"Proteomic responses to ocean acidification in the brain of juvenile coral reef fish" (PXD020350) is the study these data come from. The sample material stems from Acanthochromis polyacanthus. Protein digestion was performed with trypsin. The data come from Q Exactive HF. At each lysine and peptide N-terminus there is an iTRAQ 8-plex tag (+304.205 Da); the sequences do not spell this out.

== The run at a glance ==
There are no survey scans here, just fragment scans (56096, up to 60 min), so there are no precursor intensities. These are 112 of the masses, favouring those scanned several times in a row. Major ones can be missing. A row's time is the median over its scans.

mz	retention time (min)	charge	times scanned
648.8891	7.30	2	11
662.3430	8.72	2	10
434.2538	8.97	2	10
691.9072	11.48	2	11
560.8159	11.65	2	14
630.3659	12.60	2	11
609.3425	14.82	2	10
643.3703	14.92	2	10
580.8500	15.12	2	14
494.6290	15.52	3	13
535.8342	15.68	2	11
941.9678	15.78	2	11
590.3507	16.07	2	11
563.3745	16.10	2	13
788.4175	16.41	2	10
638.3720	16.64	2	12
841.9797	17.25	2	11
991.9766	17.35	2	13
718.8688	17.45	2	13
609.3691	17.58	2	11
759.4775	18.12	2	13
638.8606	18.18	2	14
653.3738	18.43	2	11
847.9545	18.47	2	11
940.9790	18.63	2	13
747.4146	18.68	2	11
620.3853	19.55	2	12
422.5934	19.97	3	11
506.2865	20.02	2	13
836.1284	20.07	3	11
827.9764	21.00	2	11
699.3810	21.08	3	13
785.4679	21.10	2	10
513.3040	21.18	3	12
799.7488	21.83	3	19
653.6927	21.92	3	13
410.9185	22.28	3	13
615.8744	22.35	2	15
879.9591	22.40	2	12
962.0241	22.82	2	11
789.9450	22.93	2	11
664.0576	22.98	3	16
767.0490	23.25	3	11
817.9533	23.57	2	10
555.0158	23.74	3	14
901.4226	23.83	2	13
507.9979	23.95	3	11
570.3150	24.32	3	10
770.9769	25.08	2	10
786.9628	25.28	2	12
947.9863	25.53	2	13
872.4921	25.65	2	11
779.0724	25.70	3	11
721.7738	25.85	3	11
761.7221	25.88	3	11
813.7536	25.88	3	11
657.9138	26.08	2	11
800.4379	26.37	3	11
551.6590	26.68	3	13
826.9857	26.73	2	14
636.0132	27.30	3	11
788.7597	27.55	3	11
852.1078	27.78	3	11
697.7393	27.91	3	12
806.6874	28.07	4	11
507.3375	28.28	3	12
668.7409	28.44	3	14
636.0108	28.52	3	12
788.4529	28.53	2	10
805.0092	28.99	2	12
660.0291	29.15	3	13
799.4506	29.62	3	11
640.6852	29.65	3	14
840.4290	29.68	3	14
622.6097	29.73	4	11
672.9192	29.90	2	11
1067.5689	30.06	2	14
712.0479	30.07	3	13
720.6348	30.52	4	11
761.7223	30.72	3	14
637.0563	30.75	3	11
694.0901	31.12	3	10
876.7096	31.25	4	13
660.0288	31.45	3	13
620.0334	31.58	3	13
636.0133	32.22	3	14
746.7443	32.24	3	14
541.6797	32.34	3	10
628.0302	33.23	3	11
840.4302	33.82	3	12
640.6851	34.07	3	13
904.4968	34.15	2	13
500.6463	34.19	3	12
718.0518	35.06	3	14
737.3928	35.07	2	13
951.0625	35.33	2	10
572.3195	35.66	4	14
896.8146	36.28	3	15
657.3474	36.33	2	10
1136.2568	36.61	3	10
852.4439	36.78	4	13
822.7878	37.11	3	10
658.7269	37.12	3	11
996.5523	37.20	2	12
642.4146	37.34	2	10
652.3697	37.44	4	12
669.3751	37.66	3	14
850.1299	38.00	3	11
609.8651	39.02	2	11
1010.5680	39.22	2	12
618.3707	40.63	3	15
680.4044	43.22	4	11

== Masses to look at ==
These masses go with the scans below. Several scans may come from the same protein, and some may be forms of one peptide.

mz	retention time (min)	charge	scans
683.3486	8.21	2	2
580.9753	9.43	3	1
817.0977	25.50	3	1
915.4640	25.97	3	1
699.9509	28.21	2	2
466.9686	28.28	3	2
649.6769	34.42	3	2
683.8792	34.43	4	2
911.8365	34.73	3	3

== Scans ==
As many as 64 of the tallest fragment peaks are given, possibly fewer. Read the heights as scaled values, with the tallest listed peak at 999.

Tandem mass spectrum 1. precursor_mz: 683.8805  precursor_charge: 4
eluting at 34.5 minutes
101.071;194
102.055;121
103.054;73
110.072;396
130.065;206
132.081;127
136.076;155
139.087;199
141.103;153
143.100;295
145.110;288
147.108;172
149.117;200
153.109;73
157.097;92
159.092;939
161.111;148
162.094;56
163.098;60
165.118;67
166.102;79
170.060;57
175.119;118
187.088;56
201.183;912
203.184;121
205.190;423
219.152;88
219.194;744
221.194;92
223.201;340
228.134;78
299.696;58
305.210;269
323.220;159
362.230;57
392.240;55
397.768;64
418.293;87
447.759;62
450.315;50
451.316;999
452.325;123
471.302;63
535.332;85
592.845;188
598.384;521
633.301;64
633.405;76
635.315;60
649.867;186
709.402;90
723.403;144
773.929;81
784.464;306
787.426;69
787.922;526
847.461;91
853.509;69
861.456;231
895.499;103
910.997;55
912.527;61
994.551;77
Explained peaks: 451.316 (y1 +K), 598.384 (y2 +F), 299.696 (y2++), 784.464 (y3 +W), 912.527 (y4 +Q), 362.230 (b1 +G), 397.768 (b2++ +K), 471.302 (b3++ +F), 535.332 (b4++ +Q), 592.845 (b5++ +D), 649.867 (b6++ +N), 723.403 (b7++ +F), 787.922 (b8++ +E), 861.456 (b9++ +F), 910.997 (b10++ +V), 895.499 (y4-NH3), 101.071 (immonium Q), 102.055 (immonium E), 159.092 (immonium W), 305.210 (cleaved tag)
Possible peptides:
* GKFQDNFEFVQWFK (confidence 99%)
Protein: Microtubule-associated protein RP/EB family member 1 (A0A3Q1FKP6)

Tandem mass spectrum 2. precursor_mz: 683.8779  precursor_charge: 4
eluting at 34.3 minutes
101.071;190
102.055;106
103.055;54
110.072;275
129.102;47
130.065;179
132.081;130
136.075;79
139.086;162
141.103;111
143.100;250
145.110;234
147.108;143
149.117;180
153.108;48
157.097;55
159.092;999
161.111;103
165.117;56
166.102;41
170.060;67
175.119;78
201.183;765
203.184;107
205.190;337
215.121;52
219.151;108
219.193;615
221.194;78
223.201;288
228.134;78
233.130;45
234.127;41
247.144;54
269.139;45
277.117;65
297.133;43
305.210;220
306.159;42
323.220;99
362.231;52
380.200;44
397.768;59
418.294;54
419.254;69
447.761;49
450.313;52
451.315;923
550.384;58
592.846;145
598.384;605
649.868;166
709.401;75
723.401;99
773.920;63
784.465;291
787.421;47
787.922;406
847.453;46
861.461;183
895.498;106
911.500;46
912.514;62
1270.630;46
Same precursor as scan 1 and at about the same time. The peaks in common include that scan's b6++, b7++, b8++, b9++, y1, y2, y3 and y4.
Explained peaks: 451.315 (y1 +K), 598.384 (y2 +F), 784.465 (y3 +W), 912.514 (y4 +Q), 362.231 (b1 +G), 397.768 (b2++ +K), 592.846 (b5++ +FQD), 649.868 (b6++ +N), 723.401 (b7++ +F), 787.922 (b8++ +E), 861.461 (b9++ +F), 895.498 (y4-NH3), 911.500 (p+++), 101.071 (immonium Q), 102.055 (immonium E), 159.092 (immonium W), 305.210 (cleaved tag)
Possible peptides:
* GKFQDNFEFVQWFK (confidence 99%)
Protein: Microtubule-associated protein RP/EB family member 1 (A0A3Q1FKP6)

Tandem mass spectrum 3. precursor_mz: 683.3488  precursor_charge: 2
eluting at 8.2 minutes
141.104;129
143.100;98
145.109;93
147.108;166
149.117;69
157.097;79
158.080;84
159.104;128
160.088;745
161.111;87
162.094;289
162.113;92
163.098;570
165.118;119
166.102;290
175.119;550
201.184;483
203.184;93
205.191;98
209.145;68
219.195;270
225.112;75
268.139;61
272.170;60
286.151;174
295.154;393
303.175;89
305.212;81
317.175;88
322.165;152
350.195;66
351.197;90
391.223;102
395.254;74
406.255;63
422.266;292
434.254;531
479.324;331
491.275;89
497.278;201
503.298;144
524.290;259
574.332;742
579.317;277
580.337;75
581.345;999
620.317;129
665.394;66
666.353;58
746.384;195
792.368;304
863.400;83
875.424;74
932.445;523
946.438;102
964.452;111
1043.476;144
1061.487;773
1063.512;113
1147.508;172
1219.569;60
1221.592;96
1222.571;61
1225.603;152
Explained peaks: 175.119 (y1 +R), 303.175 (y2 +Q), 503.298 (y4 +TV), 574.332 (y5 +A), 746.384 (y7 +GD), 875.424 (y8 +E), 932.445 (y9 +G), 434.254 (b1 +E), 491.275 (b2 +G), 620.317 (b3 +E), 792.368 (b5 +GD), 863.400 (b6 +A), 964.452 (b7 +T), 1063.512 (b8 +V), 286.151 (y2-NH3), 946.438 (b7-H2O), 406.255 (a1), 305.212 (cleaved tag)
Possible peptides:
* EGEGDATVQR (confidence 99%)
Protein: Microtubule-associated protein RP/EB family member 1 (A0A3Q1FKP6)

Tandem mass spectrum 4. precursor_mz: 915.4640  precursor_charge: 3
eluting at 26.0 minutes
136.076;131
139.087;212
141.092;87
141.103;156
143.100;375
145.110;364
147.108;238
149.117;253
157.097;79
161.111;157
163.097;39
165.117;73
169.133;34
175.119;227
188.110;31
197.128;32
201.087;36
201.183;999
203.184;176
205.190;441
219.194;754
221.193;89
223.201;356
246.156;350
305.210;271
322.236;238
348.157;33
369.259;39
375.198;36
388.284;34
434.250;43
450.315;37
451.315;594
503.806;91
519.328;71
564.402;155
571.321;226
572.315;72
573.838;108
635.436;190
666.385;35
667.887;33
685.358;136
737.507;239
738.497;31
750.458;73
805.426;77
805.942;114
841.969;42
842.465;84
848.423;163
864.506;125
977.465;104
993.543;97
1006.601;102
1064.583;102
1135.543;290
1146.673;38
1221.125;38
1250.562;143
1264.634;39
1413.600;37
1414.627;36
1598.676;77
Explained peaks: 175.119 (y1 +R), 246.156 (y2 +A), 375.198 (y3 +E), 571.321 (y5 +PV), 685.358 (y6 +N), 848.423 (y7 +Y), 977.465 (y8 +E), 1135.543 (y10 +GT), 1250.562 (y11 +D), 737.507 (b1 +K), 369.259 (b1++), 1146.673 (b4 +FFD), 573.838 (b4++), 666.385 (b6++ +AN), 805.426 (b8++ +YD), 136.076 (immonium Y), 305.210 (cleaved tag)
Possible peptides:
* KFFDANYDGTEYNPVEAR (confidence 99%)
Protein: Microtubule-associated protein RP/EB family member 1 (A0A3Q1FKP6)
Another precursor seems to contribute: KGPDGLSAFEAAENDAIK/3 at m/z 915.84, with 451.315 (y1), 564.402 (y2), 635.436 (y3), 864.506 (y5), 993.543 (y6), 1064.583 (y7)

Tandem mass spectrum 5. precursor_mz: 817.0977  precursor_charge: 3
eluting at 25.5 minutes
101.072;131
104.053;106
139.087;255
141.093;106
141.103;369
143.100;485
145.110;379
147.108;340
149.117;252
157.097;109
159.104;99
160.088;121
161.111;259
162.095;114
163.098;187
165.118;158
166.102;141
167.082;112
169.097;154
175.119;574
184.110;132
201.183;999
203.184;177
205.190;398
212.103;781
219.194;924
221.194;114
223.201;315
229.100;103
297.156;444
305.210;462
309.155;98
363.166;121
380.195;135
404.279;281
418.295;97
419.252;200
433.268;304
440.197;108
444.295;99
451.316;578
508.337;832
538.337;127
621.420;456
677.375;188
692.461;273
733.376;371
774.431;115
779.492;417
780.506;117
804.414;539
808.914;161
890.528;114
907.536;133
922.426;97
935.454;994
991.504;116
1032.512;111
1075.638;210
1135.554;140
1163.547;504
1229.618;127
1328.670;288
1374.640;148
Explained peaks: 451.316 (y1 +K), 508.337 (y2 +G), 621.420 (y3 +L), 692.461 (y4 +A), 779.492 (y5 +S), 1075.638 (y8 +PAQ), 433.268 (b1 +Q), 733.376 (b4 +GQD), 804.414 (b5 +A), 935.454 (b6 +M), 1032.512 (b7 +P), 1163.547 (b8 +M), 1374.640 (b10 +PN), 890.528 (y6-NH3), 1135.554 (a8), 297.156 (int(PAQ)), 309.155 (int(PNP)), 380.195 (int(PNPA)), 440.197 (int(PMPN)), 101.072 (immonium Q), 104.053 (immonium M), 305.210 (cleaved tag)
Possible peptides:
* QGQDAMPMPNPAQSALGK (confidence 99%)
Protein: Microtubule-associated protein RP/EB family member 1 (A0A3Q1FKP6)

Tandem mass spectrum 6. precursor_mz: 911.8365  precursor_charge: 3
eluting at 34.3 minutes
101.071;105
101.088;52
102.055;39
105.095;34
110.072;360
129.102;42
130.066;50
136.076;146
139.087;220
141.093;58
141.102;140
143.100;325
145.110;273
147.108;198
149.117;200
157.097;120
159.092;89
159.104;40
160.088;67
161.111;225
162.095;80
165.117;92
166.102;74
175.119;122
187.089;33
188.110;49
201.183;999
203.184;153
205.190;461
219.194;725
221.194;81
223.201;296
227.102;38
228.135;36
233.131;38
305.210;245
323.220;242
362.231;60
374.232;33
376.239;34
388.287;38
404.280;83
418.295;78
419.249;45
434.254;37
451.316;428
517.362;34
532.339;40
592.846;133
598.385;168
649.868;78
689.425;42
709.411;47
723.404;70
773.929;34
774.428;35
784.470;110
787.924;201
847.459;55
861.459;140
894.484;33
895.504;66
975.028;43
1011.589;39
Explained peaks: 451.316 (y1 +K), 598.385 (y2 +F), 784.470 (y3 +W), 1011.589 (y5 +VQ), 362.231 (b1 +G), 592.846 (b5++), 649.868 (b6++ +N), 723.404 (b7++ +F), 787.924 (b8++ +E), 861.459 (b9++ +F), 975.028 (b11++ +VQ), 895.504 (y4-NH3), 101.071 (immonium Q), 102.055 (immonium E), 159.092 (immonium W), 305.210 (cleaved tag)
Possible peptides:
* GKFQDNFEFVQWFK picked at isotope +1 (confidence 99%)
Protein: Microtubule-associated protein RP/EB family member 1 (A0A3Q1FKP6)

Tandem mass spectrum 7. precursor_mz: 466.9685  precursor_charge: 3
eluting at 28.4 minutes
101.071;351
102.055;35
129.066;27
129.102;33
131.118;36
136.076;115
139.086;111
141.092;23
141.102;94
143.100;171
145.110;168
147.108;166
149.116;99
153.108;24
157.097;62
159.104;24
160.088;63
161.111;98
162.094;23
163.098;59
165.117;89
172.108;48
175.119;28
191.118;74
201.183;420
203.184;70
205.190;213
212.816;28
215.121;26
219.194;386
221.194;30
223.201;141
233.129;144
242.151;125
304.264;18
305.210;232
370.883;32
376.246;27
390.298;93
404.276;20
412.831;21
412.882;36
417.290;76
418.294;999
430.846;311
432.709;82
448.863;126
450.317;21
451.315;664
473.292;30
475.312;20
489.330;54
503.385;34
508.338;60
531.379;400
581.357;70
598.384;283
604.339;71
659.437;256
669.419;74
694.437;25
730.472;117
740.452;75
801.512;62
Explained peaks: 451.315 (y1 +K), 598.384 (y2 +F), 669.419 (y3 +A), 740.452 (y4 +A), 418.294 (b1 +L), 531.379 (b2 +L), 659.437 (b3 +Q), 730.472 (b4 +A), 801.512 (b5 +A), 581.357 (y2-NH3), 390.298 (a1), 503.385 (a2), 101.071 (immonium Q), 305.210 (cleaved tag)
Possible peptides:
* LLQAAFK (confidence 99%)
Protein: Microtubule-associated protein RP/EB family member 1 (A0A3Q1FKP6)

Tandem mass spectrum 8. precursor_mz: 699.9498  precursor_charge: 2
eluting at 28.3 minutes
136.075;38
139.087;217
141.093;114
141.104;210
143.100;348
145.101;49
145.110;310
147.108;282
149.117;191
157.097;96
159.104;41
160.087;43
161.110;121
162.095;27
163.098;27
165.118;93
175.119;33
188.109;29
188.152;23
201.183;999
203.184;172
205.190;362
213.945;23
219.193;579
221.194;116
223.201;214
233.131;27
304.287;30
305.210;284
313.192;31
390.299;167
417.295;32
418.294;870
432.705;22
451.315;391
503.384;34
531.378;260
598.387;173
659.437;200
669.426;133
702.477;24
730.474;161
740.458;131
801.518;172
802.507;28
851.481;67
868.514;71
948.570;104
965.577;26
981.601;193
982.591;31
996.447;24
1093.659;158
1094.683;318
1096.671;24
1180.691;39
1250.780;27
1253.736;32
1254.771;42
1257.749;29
The same neutral mass as scan 7, at another charge and at about the same time. The peaks in common include that scan's b2, b3, b4, b5, y1, y2, y3 and y4.
Explained peaks: 451.315 (y1 +K), 598.387 (y2 +F), 669.426 (y3 +A), 740.458 (y4 +A), 868.514 (y5 +Q), 981.601 (y6 +L), 418.294 (b1 +L), 531.378 (b2 +L), 659.437 (b3 +Q), 730.474 (b4 +A), 801.518 (b5 +A), 948.570 (b6 +F), 851.481 (y5-NH3), 390.299 (a1), 503.384 (a2), 702.477 (a4), 305.210 (cleaved tag)
Possible peptides:
* LLQAAFK (confidence 99%)
Protein: Microtubule-associated protein RP/EB family member 1 (A0A3Q1FKP6)

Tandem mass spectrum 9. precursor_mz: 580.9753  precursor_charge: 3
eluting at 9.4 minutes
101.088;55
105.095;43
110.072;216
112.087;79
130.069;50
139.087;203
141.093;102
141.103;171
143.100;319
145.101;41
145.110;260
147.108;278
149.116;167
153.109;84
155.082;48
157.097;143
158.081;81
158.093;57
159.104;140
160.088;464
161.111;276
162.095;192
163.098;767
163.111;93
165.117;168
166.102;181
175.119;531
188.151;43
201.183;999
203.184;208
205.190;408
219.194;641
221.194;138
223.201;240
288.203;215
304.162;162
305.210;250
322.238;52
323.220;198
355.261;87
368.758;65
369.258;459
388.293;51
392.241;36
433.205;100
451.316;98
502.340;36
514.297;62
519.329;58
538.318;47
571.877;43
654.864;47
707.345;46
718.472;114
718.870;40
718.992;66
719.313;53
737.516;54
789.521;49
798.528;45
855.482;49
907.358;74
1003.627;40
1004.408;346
Explained peaks: 175.119 (y1 +R), 304.162 (y2 +E), 433.205 (y3 +E), 907.358 (y9), 1004.408 (y10 +P), 737.516 (b1 +K), 369.258 (b1++), 654.864 (b8++), 158.093 (y1-NH3), 112.087 (immonium R-NH3)
Possible peptides:
* KPGMGGGDEER (confidence 99%)
Protein: Microtubule-associated protein RP/EB family member 1 (A0A3Q1FKP6)

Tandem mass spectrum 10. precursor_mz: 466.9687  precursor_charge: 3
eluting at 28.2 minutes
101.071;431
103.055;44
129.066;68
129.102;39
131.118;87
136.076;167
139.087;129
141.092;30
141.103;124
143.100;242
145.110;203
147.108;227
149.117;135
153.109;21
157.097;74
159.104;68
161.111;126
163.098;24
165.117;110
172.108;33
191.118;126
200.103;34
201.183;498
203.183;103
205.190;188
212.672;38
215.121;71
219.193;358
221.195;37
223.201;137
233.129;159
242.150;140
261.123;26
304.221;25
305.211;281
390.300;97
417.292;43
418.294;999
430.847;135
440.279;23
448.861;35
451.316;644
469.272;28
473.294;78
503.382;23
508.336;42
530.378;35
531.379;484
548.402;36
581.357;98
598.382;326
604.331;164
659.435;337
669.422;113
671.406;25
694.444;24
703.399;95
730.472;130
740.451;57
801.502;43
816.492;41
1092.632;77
The same precursor as scan 7 and at about the same time. The peaks in common include scan 7's b2, b3, b4, b5, y1, y2, y3 and y4.
Explained peaks: 451.316 (y1 +K), 598.382 (y2 +F), 669.422 (y3 +A), 740.451 (y4 +A), 418.294 (b1 +L), 531.379 (b2 +L), 659.435 (b3 +Q), 730.472 (b4 +A), 801.502 (b5 +A), 581.357 (y2-NH3), 390.300 (a1), 503.382 (a2), 101.071 (immonium Q), 305.211 (cleaved tag)
Possible peptides:
* LLQAAFK (confidence 99%)
Protein: Microtubule-associated protein RP/EB family member 1 (A0A3Q1FKP6)

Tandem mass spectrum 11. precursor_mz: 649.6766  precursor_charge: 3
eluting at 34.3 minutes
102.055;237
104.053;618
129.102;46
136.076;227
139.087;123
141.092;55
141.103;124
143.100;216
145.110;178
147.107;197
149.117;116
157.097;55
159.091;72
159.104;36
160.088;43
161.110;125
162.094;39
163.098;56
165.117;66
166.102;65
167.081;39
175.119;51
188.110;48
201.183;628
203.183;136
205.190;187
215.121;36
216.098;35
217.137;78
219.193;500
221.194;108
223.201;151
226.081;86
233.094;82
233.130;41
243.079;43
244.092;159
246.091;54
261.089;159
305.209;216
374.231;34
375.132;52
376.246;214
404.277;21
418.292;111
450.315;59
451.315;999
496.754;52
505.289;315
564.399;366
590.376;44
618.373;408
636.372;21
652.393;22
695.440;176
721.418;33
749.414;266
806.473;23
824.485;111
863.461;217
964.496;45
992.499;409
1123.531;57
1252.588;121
Explained peaks: 451.315 (y1 +K), 564.399 (y2 +L), 695.440 (y3 +M), 824.485 (y4 +E), 376.246 (b1 +A), 505.289 (b2 +E), 618.373 (b3 +L), 749.414 (b4 +M), 863.461 (b5 +N), 992.499 (b6 +E), 1123.531 (b7 +M), 1252.588 (b8 +E), 806.473 (y4-H2O), 590.376 (a3), 721.418 (a4), 964.496 (a6), 216.098 (int(NE-CO)), 226.081 (int(NE-H2O)), 233.094 (int(EM-CO)), 243.079 (int(EM-H2O)), 244.092 (int(NE)), 246.091 (int(MN)), 261.089 (int(EM)), 375.132 (int(MNE)), 102.055 (immonium E), 104.053 (immonium M), 305.209 (cleaved tag)
Possible peptides:
* AELMNEMEMLK (confidence 99%)
Protein: Microtubule-associated protein RP/EB family member 1 (A0A3Q1FKP6)

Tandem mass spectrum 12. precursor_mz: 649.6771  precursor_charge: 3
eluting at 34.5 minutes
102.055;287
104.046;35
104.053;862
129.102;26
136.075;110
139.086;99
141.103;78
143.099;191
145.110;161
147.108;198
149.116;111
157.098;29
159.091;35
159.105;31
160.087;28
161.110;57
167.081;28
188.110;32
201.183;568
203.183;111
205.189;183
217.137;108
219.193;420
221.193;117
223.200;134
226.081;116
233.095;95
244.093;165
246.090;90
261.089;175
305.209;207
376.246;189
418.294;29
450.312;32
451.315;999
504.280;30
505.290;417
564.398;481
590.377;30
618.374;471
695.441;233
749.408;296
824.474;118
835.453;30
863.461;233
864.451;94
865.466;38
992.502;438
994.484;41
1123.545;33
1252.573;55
The same precursor as scan 11 and at about the same time. Shared peaks include scan 11's b5, b6, b7, b8, y1, y2, y3 and y4.
Explained peaks: 451.315 (y1 +K), 564.398 (y2 +L), 695.441 (y3 +M), 824.474 (y4 +E), 376.246 (b1 +A), 505.290 (b2 +E), 618.374 (b3 +L), 749.408 (b4 +M), 863.461 (b5 +N), 992.502 (b6 +E), 1123.545 (b7 +M), 1252.573 (b8 +E), 590.377 (a3), 226.081 (int(NE-H2O)), 233.095 (int(EM-CO)), 244.093 (int(NE)), 246.090 (int(MN)), 261.089 (int(EM)), 102.055 (immonium E), 104.053 (immonium M), 305.209 (cleaved tag)
Possible peptides:
* AELMNEMEMLK (confidence 99%)
Protein: Microtubule-associated protein RP/EB family member 1 (A0A3Q1FKP6)

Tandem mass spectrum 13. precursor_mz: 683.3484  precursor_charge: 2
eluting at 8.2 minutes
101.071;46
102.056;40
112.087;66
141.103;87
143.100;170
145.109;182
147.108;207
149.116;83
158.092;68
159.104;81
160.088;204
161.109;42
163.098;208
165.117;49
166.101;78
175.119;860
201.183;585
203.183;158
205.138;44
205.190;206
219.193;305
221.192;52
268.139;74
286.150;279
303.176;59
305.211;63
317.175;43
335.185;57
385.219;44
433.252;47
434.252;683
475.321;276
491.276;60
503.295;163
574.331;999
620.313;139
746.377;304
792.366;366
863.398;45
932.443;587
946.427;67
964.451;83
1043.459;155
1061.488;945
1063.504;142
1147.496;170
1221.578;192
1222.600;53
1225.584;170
The same precursor as scan 3 and at about the same time. Recurring here: scan 3's b6, b7, y1, y2, y4, y5, y7 and y9.
Explained peaks: 175.119 (y1 +R), 303.176 (y2 +Q), 503.295 (y4 +TV), 574.331 (y5 +A), 746.377 (y7 +GD), 932.443 (y9 +GE), 434.252 (b1 +E), 491.276 (b2 +G), 620.313 (b3 +E), 792.366 (b5 +GD), 863.398 (b6 +A), 964.451 (b7 +T), 158.092 (y1-NH3), 286.150 (y2-NH3), 385.219 (y3-NH3), 101.071 (immonium Q), 102.056 (immonium E), 112.087 (immonium R-NH3), 305.211 (cleaved tag)
Possible peptides:
* EGEGDATVQR (confidence 99%)
Protein: Microtubule-associated protein RP/EB family member 1 (A0A3Q1FKP6)

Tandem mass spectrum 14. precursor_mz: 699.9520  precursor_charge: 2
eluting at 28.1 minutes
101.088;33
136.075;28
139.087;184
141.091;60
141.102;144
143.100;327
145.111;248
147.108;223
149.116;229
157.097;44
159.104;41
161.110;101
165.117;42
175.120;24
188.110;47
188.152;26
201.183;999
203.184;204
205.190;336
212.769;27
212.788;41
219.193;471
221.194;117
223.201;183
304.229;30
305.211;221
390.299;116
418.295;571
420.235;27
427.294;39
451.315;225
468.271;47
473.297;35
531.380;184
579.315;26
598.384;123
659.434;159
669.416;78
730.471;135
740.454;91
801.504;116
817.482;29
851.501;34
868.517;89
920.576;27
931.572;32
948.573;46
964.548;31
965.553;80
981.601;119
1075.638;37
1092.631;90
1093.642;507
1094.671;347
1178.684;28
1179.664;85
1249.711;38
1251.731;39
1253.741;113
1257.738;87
Same precursor as scan 8 and at about the same time. Recurring here: that scan's b5, b6, y1, y2, y3, y4, y5 and y6.
Explained peaks: 451.315 (y1 +K), 598.384 (y2 +F), 669.416 (y3 +A), 740.454 (y4 +A), 868.517 (y5 +Q), 981.601 (y6 +L), 418.295 (b1 +L), 531.380 (b2 +L), 659.434 (b3 +Q), 730.471 (b4 +A), 801.504 (b5 +A), 948.573 (b6 +F), 851.501 (y5-NH3), 390.299 (a1), 920.576 (a6), 305.211 (cleaved tag)
Possible peptides:
* LLQAAFK (confidence 99%)
Protein: Microtubule-associated protein RP/EB family member 1 (A0A3Q1FKP6)

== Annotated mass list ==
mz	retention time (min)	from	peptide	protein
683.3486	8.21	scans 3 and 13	EGEGDATVQR	Microtubule-associated protein RP/EB family member 1 (A0A3Q1FKP6)
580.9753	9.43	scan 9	KPGMGGGDEER	Microtubule-associated protein RP/EB family member 1 (A0A3Q1FKP6)
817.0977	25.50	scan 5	QGQDAMPMPNPAQSALGK	Microtubule-associated protein RP/EB family member 1 (A0A3Q1FKP6)
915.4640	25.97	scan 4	KFFDANYDGTEYNPVEAR	Microtubule-associated protein RP/EB family member 1 (A0A3Q1FKP6)
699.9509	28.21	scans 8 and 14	LLQAAFK	Microtubule-associated protein RP/EB family member 1 (A0A3Q1FKP6)
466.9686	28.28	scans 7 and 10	LLQAAFK	Microtubule-associated protein RP/EB family member 1 (A0A3Q1FKP6)
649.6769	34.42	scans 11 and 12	AELMNEMEMLK	Microtubule-associated protein RP/EB family member 1 (A0A3Q1FKP6)
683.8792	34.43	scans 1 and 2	GKFQDNFEFVQWFK	Microtubule-associated protein RP/EB family member 1 (A0A3Q1FKP6)
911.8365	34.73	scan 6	GKFQDNFEFVQWFK picked at isotope +1	Microtubule-associated protein RP/EB family member 1 (A0A3Q1FKP6)

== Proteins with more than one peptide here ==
- Scans 1, 2, 3, 4, 5, 6, 7, 8, 9, 10, 11, 12, 13 and 14: 7 peptides of Microtubule-associated protein RP/EB family member 1 (A0A3Q1FKP6). These scans cover residues 77-83, 99-148, 177-198 and 226-235 of its 258 residues.